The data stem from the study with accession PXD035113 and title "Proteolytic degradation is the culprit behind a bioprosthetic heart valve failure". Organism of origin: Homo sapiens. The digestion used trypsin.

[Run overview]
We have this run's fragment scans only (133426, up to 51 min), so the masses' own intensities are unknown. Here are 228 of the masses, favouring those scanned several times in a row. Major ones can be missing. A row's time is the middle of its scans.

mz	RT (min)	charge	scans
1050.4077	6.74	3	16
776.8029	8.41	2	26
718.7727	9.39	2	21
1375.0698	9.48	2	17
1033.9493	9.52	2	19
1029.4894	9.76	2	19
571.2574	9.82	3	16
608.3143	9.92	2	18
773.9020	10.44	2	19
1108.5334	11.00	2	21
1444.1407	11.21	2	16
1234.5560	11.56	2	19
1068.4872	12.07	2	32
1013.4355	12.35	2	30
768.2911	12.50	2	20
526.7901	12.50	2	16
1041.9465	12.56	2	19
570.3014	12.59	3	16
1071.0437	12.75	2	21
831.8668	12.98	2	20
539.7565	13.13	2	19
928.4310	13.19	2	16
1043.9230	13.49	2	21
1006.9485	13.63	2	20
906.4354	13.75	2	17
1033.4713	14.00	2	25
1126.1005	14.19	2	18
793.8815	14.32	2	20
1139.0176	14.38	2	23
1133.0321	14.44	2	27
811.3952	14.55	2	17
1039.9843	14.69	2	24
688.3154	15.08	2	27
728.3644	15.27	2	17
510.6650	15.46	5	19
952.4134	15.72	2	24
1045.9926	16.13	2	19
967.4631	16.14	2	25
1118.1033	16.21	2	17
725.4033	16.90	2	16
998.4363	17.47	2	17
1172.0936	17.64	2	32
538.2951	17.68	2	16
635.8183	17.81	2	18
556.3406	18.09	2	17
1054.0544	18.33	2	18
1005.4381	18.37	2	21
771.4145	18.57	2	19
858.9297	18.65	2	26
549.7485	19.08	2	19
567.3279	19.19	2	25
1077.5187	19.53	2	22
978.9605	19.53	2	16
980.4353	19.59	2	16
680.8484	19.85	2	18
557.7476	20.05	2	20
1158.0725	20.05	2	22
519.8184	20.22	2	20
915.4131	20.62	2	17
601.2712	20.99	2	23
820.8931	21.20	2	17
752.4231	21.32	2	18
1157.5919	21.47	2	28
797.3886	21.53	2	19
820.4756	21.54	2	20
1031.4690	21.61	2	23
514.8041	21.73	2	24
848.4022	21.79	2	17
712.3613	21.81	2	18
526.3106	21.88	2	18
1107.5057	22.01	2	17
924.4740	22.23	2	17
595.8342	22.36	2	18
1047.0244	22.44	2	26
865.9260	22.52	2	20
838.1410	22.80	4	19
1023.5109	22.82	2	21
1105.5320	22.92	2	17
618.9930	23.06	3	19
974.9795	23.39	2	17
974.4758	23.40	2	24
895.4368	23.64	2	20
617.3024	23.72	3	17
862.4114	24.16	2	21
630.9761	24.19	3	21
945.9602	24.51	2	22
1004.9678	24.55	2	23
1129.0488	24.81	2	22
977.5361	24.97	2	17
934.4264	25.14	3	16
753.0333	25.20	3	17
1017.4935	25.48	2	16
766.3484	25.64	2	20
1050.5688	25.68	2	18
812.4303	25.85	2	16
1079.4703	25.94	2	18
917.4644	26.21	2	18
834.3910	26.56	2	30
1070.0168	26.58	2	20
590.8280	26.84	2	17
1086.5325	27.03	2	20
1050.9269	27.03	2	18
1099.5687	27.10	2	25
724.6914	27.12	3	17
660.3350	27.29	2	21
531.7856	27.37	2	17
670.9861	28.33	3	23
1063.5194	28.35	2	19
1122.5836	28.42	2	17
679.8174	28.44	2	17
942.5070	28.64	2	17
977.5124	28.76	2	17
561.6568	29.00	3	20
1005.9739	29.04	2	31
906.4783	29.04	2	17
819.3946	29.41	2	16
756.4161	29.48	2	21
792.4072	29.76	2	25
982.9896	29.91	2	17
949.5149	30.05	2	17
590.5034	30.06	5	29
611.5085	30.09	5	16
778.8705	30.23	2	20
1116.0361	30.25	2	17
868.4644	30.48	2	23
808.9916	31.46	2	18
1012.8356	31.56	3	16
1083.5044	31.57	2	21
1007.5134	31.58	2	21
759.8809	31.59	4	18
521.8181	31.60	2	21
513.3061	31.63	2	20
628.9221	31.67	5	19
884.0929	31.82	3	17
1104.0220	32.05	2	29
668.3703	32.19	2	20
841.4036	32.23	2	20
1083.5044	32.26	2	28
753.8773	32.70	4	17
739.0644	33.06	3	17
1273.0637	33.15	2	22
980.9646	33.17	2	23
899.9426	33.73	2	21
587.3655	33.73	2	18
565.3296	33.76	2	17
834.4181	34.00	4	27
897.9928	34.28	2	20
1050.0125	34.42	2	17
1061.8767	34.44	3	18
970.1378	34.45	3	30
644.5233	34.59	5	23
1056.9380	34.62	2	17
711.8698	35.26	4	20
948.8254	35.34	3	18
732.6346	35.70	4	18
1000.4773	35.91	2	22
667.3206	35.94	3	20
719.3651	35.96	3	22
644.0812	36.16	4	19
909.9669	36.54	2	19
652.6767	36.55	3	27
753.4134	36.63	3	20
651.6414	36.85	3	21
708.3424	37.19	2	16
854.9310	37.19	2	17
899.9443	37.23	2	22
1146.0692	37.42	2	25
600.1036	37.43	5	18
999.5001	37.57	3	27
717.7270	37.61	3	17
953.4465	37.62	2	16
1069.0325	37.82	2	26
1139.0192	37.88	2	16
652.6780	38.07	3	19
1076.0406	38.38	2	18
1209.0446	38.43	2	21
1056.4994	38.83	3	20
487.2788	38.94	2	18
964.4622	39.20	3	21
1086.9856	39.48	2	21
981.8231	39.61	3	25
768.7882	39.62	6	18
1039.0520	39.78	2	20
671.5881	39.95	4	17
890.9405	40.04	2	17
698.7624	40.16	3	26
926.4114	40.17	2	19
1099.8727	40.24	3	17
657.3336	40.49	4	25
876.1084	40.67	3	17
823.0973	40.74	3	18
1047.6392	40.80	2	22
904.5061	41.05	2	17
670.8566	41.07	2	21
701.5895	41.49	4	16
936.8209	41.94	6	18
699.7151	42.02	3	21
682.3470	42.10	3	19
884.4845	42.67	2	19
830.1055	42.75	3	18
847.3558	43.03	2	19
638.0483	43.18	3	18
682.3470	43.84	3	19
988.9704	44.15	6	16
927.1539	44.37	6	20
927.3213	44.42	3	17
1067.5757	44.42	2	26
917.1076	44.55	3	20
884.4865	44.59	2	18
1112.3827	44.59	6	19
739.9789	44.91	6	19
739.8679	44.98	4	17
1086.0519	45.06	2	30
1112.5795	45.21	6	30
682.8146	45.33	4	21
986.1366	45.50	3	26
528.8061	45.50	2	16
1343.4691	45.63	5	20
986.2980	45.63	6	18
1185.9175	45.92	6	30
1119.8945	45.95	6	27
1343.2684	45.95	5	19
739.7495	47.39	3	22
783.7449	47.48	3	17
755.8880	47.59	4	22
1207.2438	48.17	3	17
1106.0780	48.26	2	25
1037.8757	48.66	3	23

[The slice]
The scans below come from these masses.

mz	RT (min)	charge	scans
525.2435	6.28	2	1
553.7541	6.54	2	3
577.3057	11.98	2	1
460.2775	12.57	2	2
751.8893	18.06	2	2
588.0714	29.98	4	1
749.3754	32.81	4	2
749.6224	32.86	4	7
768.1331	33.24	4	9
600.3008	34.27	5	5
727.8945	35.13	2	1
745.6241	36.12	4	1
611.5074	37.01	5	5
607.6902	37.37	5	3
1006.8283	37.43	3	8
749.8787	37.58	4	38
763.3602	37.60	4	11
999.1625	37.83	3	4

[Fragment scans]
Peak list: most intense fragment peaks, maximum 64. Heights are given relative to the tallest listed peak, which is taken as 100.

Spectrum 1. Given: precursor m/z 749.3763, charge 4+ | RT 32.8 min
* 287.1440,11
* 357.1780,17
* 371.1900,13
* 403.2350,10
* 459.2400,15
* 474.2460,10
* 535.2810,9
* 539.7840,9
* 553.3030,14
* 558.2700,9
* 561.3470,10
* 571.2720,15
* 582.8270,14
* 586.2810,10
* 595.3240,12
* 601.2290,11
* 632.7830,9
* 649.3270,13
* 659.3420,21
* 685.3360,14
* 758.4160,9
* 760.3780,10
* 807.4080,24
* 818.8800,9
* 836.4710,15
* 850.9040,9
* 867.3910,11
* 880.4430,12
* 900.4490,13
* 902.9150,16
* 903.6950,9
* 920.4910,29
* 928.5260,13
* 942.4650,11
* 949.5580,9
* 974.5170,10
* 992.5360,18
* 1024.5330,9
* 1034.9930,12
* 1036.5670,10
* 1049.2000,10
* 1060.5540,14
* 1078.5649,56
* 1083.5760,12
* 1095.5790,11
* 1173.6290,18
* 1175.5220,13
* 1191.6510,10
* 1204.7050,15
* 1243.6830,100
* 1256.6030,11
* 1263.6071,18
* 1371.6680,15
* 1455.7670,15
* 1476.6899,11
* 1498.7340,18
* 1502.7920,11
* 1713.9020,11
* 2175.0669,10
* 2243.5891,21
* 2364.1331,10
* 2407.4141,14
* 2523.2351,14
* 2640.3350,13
Hits: not identified

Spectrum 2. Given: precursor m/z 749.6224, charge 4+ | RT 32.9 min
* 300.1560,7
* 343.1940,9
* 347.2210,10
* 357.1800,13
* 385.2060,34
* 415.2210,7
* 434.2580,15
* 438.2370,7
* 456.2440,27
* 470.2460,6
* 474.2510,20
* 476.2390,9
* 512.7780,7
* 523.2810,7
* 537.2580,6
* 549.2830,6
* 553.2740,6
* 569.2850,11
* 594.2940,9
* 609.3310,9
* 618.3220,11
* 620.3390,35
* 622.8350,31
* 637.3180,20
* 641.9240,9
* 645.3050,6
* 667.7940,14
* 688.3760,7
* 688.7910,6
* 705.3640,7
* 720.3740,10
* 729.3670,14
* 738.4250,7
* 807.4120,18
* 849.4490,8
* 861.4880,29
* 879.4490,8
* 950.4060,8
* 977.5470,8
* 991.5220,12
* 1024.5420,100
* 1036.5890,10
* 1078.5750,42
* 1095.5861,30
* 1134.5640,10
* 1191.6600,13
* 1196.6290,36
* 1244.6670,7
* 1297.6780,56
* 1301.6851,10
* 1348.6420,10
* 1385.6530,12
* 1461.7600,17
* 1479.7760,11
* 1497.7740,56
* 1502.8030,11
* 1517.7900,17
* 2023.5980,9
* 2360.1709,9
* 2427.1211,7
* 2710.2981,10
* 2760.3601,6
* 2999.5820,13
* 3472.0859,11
Hits: {"VADALTN[-17.0265]AVAHVDDM[+15.9949]PNALSALSDLHAHK": "15%", "VADALTNAVAHVDDM[+15.9949]PN[-17.0265]ALSALSDLHAHK": "15%"}
These differ only in where the modification sits.
Annotated peaks, assuming the first: 1078.5750 y10+, 622.8350 y12-H2O++, 807.4120 y7+, 1191.6600 y11+, 357.1800 b4+, 991.5220 y9+, 2710.2981 y26+, 720.3740 y6+, 1244.6670 y12-H2O+

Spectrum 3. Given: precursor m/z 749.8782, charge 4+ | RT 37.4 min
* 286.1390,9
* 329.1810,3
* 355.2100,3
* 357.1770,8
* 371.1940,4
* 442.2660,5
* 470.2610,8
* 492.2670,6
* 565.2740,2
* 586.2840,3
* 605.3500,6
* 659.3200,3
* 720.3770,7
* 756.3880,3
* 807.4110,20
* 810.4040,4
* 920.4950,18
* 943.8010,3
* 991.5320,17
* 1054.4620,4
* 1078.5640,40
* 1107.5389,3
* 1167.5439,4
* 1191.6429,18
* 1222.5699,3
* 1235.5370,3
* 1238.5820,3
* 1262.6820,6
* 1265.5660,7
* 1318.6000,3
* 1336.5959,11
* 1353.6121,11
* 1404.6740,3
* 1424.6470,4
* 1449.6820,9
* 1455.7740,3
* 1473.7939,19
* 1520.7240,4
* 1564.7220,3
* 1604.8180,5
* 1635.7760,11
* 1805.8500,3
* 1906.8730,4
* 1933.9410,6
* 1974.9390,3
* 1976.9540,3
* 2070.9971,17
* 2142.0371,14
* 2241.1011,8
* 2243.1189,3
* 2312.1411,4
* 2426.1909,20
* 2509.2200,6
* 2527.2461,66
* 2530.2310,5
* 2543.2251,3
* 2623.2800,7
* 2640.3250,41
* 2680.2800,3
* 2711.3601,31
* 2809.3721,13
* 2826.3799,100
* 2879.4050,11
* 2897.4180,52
Hits: {"VADALTNAVAHVDDMPNALSALSDLHAHK": "99%"}
Annotated peaks: 2826.3799 y27+, 2527.2461 y24+, 2897.4180 y28+, 2640.3250 y25+, 1078.5640 y10+, 2711.3601 y26+, 2426.1909 y23+, 807.4110 y7+, 1191.6429 y11+, 920.4950 y8+, 2070.9971 y19+, 991.5320 y9+, 2142.0371 y20+, 2809.3721 y27-NH3+, 2879.4050 y28-H2O+, 286.1390 b3+, 357.1770 b4+, 2241.1011 y21+, 470.2610 b5+, 720.3770 y6+, 2623.2800 y25-NH3+, 2509.2200 y24-H2O+, 492.2670 y4+, 1933.9410 y18+, 1262.6820 y12+, 605.3500 y5+, 442.2660 a5+, 1604.8180 y15+, 371.1940 ADAL internal, 2312.1411 y22+, 1455.7740 y14-H2O+, 329.1810 a4+, 1805.8500 b18+, 355.2100 y3+, 756.3880 b8+

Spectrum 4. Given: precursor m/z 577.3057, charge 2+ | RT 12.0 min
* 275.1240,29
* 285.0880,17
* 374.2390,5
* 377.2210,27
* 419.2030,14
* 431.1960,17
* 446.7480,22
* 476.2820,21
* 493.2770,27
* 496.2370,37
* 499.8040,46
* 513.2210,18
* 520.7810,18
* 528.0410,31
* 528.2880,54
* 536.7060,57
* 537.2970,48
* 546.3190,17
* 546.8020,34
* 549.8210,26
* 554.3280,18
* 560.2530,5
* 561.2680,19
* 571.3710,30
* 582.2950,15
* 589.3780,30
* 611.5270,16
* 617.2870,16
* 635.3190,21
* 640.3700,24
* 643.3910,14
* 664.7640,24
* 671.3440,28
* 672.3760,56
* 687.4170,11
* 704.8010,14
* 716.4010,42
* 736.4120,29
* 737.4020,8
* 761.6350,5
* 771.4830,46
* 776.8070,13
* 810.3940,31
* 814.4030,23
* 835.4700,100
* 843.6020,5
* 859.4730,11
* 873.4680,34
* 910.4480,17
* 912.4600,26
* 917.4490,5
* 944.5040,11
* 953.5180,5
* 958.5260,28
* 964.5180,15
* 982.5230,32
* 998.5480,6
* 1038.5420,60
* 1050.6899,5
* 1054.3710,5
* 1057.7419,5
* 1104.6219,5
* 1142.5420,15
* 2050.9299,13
Hits: {"NGFVM[+15.9949]LSNKK": "99%"}
Annotated peaks: 835.4700 y7+, 982.5230 y8+, 589.3780 y5+, 736.4120 y6+, 476.2820 y4+, 964.5180 y8-H2O+

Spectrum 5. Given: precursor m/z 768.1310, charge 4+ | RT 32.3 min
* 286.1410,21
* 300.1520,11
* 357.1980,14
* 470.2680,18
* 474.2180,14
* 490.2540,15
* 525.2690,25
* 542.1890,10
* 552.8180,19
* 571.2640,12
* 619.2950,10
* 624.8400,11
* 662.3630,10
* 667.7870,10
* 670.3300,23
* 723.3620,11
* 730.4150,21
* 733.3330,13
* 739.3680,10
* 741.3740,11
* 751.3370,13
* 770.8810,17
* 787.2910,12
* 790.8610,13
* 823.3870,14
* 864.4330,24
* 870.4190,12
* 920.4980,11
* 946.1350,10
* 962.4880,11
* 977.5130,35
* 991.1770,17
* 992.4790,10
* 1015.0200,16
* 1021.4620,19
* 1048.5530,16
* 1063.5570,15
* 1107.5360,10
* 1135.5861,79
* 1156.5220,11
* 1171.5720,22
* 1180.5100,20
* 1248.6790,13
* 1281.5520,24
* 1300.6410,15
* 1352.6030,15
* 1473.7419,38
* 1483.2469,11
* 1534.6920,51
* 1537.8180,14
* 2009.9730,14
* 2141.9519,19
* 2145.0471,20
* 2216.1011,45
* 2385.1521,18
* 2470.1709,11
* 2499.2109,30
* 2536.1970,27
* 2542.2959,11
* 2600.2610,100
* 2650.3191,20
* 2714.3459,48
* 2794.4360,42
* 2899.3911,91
Hits: {"VADALTNAVAHVDDM[+15.9949]PNALSALSDLH[+57.0215]AHK": "15%", "VADALTNAVAHVDDM[+15.9949]PNALSALSDLHAH[+57.0215]K": "15%"}
These differ only in where the modification sits.
Annotated peaks, assuming the first: 2600.2610 y24+, 2899.3911 y27+, 1135.5861 y10+, 977.5130 y8+, 2499.2109 y23+, 864.4330 y7+, 286.1410 b3+, 470.2680 b5+, 2385.1521 y22+, 1048.5530 y9+, 1063.5570 b11+, 1300.6410 y24++, 1248.6790 y11+, 624.8400 y11++, 662.3630 y5+, 739.3680 b8-NH3+

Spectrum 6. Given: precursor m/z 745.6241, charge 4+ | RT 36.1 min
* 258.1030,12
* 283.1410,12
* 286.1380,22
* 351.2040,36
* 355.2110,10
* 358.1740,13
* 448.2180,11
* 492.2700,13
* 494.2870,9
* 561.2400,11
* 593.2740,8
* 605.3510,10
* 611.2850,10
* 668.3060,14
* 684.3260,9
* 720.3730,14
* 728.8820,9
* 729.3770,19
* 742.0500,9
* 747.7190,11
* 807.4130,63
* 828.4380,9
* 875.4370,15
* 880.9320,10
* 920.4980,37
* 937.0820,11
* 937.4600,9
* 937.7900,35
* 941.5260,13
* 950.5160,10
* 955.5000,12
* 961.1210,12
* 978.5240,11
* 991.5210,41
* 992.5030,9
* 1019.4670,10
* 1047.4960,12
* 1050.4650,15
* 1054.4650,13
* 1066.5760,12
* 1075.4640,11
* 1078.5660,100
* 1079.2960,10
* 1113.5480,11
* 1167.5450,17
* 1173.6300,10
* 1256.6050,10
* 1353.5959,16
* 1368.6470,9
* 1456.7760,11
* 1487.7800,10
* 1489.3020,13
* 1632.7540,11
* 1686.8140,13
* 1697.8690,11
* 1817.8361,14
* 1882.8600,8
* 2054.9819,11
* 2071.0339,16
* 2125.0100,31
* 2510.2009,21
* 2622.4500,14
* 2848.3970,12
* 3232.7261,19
Hits: no reliable match

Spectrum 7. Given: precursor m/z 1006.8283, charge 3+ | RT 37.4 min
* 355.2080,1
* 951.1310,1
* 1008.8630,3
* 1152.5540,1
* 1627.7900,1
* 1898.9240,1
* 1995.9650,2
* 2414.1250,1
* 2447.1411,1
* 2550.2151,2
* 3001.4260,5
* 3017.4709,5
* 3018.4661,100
Hits: {"VADALTNAVAHVDDMPNALSALSDLHAHK and a sodium ion in place of a proton (+21.982 Da), position not fixed by the fragments": "40%"}
Annotated peaks: 3018.4661 p+, 2414.1250 b24+, 355.2080 y3+

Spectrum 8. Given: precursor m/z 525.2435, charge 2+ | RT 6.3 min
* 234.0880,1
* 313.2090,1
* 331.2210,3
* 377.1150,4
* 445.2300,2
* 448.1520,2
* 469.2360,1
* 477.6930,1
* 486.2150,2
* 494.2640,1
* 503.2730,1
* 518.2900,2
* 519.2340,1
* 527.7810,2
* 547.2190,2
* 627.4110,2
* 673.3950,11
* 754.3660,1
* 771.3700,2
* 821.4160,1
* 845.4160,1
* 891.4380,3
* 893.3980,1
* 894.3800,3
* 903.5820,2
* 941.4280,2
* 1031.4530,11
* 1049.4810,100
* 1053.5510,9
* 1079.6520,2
Hits: {"C[+57.0215]TDAVGDRR": "90%"}
Annotated peaks: 1049.4810 p+, 377.1150 b3+, 331.2210 y2+, 448.1520 b4+, 771.3700 y7-NH3+, 445.2300 y8++, 547.2190 b5+, 503.2730 y4+, 234.0880 a2+, 313.2090 y2-H2O+

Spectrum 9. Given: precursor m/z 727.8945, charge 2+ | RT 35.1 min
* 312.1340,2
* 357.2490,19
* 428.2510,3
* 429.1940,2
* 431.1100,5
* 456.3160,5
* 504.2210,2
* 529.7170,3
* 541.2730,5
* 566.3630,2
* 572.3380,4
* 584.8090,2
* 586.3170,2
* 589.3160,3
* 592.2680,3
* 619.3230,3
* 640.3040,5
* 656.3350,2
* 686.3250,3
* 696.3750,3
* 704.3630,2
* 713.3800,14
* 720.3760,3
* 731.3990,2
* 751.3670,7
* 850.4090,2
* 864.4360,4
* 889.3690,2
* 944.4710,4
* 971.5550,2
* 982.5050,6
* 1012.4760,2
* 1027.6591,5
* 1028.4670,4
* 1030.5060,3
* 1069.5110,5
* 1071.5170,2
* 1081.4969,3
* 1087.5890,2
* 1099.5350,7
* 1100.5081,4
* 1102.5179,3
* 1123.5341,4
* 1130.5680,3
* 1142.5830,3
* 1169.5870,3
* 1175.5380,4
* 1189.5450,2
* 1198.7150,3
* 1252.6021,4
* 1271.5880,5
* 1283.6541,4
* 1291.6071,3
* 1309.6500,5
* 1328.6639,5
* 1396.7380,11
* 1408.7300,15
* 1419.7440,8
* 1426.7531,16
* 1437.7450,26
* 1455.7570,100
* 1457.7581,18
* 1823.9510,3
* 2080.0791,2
Hits: no peptide assigned

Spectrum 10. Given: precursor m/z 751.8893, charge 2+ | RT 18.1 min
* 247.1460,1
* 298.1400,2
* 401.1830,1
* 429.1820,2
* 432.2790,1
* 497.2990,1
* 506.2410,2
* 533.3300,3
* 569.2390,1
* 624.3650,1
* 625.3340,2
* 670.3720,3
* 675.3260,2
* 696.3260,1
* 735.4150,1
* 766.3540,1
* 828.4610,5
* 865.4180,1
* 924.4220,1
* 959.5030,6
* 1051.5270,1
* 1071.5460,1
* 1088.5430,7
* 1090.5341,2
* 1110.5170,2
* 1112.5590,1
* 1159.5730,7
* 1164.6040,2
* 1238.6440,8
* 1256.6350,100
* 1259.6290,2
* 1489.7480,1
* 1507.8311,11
Hits: {"FVPAEMGTHTVSVK": "99%"}
Annotated peaks: 1256.6350 y12+, 1088.5430 y10+, 1159.5730 y11+, 959.5030 y9+, 828.4610 y8+, 533.3300 y5+, 298.1400 PAE internal, 429.1820 PAEM internal, 675.3260 b6+, 247.1460 b2+, 432.2790 y4+

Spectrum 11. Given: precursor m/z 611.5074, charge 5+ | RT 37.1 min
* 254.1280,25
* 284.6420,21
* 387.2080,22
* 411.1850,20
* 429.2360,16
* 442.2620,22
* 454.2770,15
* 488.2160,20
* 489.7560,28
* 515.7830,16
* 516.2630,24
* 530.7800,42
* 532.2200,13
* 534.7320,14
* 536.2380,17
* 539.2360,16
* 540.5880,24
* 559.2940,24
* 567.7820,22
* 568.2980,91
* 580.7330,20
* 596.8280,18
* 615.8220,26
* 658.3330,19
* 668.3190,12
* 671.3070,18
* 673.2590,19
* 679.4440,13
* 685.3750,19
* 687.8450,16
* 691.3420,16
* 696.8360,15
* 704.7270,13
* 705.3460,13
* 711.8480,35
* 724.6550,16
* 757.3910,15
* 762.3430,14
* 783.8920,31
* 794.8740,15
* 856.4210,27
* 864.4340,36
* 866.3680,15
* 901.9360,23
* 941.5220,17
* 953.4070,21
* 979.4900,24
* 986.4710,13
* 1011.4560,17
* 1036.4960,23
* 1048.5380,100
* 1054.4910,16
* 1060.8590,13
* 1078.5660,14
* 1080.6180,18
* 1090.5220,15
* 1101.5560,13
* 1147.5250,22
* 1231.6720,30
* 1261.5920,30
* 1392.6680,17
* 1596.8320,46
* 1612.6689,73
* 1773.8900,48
Hits: {"VADALTNAVAHVDDMPNALSALSDLH[+57.0215]AHK": "15%", "VADALTNAVAHVDDMPNALSALSDLHAH[+57.0215]K": "15%", "VADALTNAVAHVDDMPNALSALSD[+57.0215]LHAHK": "5%"}
These differ only in where the modification sits.
Annotated peaks, assuming the first: 1048.5380 y9+, 568.2980 y10++, 864.4340 y7+, 615.8220 y11-H2O++, 559.2940 y10-H2O++, 516.2630 y9-NH3++, 1392.6680 b14+, 687.8450 b14-H2O++, 515.7830 y9-H2O++, 696.8360 b14++, 757.3910 y14-NH3++, 762.3430 b15++, 668.3190 b7-NH3+

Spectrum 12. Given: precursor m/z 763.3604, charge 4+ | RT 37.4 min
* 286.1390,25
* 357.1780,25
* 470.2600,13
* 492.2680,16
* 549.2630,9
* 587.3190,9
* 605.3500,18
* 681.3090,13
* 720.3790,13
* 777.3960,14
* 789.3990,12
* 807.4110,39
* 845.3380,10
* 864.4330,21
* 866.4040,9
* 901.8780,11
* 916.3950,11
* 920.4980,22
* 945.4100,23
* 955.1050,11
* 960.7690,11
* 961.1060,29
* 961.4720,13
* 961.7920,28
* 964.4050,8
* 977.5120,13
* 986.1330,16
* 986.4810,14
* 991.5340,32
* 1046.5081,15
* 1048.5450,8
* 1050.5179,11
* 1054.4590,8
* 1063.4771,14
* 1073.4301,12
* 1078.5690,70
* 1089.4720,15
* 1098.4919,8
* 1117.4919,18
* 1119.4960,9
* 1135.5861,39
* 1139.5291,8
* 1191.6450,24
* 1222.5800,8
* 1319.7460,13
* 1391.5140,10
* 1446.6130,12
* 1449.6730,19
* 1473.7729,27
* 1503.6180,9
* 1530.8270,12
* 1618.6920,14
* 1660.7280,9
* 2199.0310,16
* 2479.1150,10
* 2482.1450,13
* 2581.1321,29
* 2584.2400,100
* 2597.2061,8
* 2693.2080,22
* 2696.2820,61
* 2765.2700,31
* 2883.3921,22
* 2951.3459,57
Hits: {"VADALTNAVAH[+15.9949]VDDMPNALSALSDLHAHK with a calcium ion in place of two protons (+37.947 Da); the site is not settled": "50%", "VADALTNAVAHVDDM[+15.9949]PNALSALSDLHAHK, carrying a calcium ion in place of two protons (+37.947 Da) at an undetermined site": "40%"}
These differ only in where the modification sits.
Annotated peaks, assuming the first: 1078.5690 y10+, 2951.3459 y28+, 807.4110 y7+, 991.5340 y9+, 2765.2700 y26+, 961.1060 y27+++ isotope, 2581.1321 y24+, 1473.7729 y14+, 286.1390 b3+, 357.1780 b4+, 1191.6450 y11+, 920.4980 y8+, 605.3500 y5+, 492.2680 y4+, 1089.4720 y20-H2O++, 720.3790 y6+, 470.2600 b5+, 789.3990 y7-H2O+, 1446.6130 b14+, 960.7690 y27+++, 587.3190 y11-H2O++, 1098.4919 y20++, 1054.4590 y19-NH3++, 1139.5291 y21-NH3++

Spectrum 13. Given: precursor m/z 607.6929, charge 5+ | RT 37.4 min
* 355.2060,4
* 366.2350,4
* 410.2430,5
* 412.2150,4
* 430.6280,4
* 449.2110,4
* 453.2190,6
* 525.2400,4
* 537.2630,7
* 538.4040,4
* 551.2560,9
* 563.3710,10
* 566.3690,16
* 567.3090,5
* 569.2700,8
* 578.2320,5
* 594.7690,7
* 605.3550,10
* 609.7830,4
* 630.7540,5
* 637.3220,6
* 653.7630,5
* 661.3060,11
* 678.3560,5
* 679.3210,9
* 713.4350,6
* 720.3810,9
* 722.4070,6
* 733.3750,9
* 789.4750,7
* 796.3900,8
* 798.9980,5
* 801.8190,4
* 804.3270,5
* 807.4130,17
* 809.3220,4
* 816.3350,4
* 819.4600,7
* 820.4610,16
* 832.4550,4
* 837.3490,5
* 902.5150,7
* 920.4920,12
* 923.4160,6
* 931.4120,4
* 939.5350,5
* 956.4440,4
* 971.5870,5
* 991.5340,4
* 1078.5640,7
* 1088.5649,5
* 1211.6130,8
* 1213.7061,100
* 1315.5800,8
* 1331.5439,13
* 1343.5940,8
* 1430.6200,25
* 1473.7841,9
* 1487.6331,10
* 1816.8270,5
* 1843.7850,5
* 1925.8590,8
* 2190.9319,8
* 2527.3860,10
Hits: {"VADALTNAVAHVDDMPNALSALSDLHAHK and a calcium ion in place of two protons (+37.947 Da), position not fixed by the fragments": "40%"}
Annotated peaks: 1430.6200 b14+, 807.4130 y7+, 920.4920 y8+, 605.3550 y5+, 1473.7841 y14+, 551.2560 b11++, 720.3810 y6+, 1315.5800 b13+, 1078.5640 y10+, 1843.7850 b18+, 991.5340 y9+, 355.2060 y3+

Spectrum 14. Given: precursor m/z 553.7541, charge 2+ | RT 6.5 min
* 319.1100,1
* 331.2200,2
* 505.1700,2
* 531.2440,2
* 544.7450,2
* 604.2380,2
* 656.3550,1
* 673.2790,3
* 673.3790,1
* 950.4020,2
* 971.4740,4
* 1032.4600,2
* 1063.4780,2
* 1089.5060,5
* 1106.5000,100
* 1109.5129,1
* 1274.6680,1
Hits: {"[+57.0215]-C[+57.0215]TDAVGDRR": "35%"}
Annotated peaks: 1106.5000 p+, 505.1700 b4+, 331.2200 y2+, 604.2380 b5+, 544.7450 p-H2O++, 656.3550 y6-NH3+, 319.1100 b2+, 673.3790 y6+

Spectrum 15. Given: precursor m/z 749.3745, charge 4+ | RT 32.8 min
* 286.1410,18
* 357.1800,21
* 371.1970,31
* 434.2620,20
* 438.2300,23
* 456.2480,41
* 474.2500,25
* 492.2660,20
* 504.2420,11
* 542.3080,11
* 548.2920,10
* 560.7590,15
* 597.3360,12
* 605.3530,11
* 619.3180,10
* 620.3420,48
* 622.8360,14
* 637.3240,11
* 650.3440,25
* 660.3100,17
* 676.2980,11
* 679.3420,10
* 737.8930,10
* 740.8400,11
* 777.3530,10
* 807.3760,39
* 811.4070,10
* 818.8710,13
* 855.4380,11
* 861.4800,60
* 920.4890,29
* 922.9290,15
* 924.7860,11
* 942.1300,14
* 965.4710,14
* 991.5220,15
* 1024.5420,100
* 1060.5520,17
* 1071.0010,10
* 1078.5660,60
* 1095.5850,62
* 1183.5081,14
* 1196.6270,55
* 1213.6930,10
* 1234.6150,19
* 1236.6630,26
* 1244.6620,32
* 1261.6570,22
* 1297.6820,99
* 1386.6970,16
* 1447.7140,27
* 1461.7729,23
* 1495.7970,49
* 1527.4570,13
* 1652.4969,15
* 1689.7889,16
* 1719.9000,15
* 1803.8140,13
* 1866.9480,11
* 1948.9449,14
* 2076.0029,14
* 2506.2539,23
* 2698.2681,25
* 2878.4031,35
Hits: no peptide assigned

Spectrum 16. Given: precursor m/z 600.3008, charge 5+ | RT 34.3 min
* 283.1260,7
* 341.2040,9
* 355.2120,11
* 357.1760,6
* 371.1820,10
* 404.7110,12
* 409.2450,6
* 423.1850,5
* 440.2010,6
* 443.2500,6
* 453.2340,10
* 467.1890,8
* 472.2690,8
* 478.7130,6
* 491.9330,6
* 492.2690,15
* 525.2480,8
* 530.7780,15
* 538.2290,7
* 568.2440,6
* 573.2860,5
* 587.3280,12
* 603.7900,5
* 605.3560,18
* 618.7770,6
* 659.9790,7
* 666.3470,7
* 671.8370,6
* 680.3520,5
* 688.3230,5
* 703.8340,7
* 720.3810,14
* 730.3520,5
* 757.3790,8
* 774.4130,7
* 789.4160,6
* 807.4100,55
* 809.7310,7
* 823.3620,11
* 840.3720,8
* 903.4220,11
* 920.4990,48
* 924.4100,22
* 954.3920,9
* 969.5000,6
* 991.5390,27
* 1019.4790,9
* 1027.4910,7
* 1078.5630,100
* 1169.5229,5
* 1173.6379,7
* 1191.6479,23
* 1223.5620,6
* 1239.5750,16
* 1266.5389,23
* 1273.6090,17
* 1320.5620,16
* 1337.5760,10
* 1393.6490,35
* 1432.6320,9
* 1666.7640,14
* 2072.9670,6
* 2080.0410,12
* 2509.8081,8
Compared with scan 3, this peptide measures about 0.98 Da heavier. The peaks in common include that scan's y4+, y5+, y6+, y7+, y8+, y9+, y10+ and y11+. Moved by the same mass: scan 3's b8+ to 757.3790.
Hits: {"VADALTN[+0.9840]AVAHVDDMPNALSALSDLHAHK": "90%"}
Annotated peaks: 1078.5630 y10+, 807.4100 y7+, 920.4990 y8+, 1393.6490 b14+, 991.5390 y9+, 1191.6479 y11+, 605.3560 y5+, 530.7780 y10-H2O++, 492.2690 y4+, 720.3810 y6+, 587.3280 y11-H2O++, 355.2120 y3+, 757.3790 b8+, 467.1890 HVDD internal, 1027.4910 y19-NH3++, 809.7310 y23+++, 1173.6379 y11-H2O+, 357.1760 b4+, 491.9330 y14+++, 688.3230 b14-H2O++, 680.3520 y13-NH3++

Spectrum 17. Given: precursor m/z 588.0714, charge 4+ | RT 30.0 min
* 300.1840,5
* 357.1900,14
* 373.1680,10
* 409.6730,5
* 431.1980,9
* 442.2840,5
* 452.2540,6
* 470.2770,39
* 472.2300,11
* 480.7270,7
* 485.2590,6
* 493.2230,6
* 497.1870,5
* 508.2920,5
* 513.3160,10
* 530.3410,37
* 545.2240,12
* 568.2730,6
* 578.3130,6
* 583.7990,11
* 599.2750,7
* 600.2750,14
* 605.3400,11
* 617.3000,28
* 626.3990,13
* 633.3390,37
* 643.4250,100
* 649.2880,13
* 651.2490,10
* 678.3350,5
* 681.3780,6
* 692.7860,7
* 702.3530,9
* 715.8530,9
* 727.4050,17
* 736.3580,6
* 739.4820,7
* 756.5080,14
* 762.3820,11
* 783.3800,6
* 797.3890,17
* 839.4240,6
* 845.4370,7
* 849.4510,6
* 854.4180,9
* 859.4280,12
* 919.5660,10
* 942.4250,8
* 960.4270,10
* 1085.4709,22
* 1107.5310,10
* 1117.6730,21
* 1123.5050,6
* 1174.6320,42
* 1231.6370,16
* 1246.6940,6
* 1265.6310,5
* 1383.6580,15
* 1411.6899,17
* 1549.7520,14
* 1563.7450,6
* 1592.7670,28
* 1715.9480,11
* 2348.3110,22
Hits: {"[-17.0265]-QVFLYPEKDEPTYILNIKR": "90%"}
Annotated peaks: 643.4250 y5+, 530.3410 y4+, 617.3000 b5-NH3+, 1117.6730 y9+, 797.3890 b13++, 756.5080 y6+, 626.3990 y5-NH3+, 1715.9480 y14+, 513.3160 y4-NH3+, 919.5660 y7+, 715.8530 b12++, 739.4820 y6-NH3+, 849.4510 y14-H2O++, 1246.6940 y10+, 681.3780 y11++

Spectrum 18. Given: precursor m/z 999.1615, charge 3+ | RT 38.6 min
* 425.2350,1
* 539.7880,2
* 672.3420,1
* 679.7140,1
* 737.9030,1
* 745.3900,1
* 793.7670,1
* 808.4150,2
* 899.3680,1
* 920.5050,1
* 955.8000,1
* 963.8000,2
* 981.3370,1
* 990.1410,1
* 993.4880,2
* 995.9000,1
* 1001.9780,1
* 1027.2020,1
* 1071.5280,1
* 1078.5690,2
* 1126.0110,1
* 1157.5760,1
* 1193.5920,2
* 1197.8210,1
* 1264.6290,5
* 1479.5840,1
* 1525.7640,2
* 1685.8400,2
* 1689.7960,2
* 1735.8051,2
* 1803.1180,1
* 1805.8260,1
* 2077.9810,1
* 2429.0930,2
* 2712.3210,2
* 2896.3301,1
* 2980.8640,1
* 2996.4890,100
Hits: {"VADALTNAVAHVDDM[+15.9949]PN[-17.0265]ALSALSDLHAHK": "15%", "VADALTN[-17.0265]AVAHVDDM[+15.9949]PNALSALSDLHAHK": "15%"}
These differ only in where the modification sits.
Annotated peaks, assuming the first: 1078.5690 y10+, 539.7880 y10++, 993.4880 p-NH3+++, 2712.3210 b27+, 920.5050 y8+

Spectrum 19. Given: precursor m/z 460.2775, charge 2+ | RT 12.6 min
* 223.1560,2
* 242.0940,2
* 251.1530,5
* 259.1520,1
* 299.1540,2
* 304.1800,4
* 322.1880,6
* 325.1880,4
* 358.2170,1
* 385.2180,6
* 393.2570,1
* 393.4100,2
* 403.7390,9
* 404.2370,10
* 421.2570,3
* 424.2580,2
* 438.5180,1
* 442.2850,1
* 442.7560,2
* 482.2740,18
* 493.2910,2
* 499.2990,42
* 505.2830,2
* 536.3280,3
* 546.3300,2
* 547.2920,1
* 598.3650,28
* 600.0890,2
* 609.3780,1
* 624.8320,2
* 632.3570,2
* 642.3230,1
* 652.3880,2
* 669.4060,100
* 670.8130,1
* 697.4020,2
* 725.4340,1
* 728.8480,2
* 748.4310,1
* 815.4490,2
Hits: {"LHAVPNLR": "99%"}
Annotated peaks: 669.4060 y6+, 499.2990 y4+, 598.3650 y5+, 482.2740 y4-NH3+, 403.7390 y7++, 385.2180 y3-NH3+, 322.1880 b3+, 251.1530 b2+, 304.1800 b3-H2O+, 325.1880 PNL internal, 421.2570 b4+, 652.3880 y6-NH3+, 424.2580 VPNL internal, 632.3570 b6+, 223.1560 a2+

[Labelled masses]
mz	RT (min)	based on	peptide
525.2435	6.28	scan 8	C[+57.0215]TDAVGDRR
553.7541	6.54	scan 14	[+57.0215]-C[+57.0215]TDAVGDRR (only a guess)
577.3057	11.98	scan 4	NGFVM[+15.9949]LSNKK
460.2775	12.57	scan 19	LHAVPNLR
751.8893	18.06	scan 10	FVPAEMGTHTVSVK
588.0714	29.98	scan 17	[-17.0265]-QVFLYPEKDEPTYILNIKR
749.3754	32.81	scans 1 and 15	no label
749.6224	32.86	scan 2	VADALTN[-17.0265]AVAHVDDM[+15.9949]PNALSALSDLHAHK (only a guess)
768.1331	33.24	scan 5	VADALTNAVAHVDDM[+15.9949]PNALSALSDLH[+57.0215]AHK (only a guess)
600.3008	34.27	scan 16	VADALTN[+0.9840]AVAHVDDMPNALSALSDLHAHK
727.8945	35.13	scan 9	no label
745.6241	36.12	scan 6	no label
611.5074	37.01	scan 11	VADALTNAVAHVDDMPNALSALSDLH[+57.0215]AHK (only a guess)
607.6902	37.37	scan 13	VADALTNAVAHVDDMPNALSALSDLHAHK + a calcium ion in place of two protons (+37.947 Da) (site open) (only a guess)
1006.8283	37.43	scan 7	VADALTNAVAHVDDMPNALSALSDLHAHK with a sodium ion in place of a proton (+21.982 Da); the site is not settled (only a guess)
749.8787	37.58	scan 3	VADALTNAVAHVDDMPNALSALSDLHAHK
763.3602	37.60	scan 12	VADALTNAVAH[+15.9949]VDDMPNALSALSDLHAHK plus a calcium ion in place of two protons (+37.947 Da), site not determined (site uncertain)
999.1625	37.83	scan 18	VADALTNAVAHVDDM[+15.9949]PN[-17.0265]ALSALSDLHAHK (only a guess)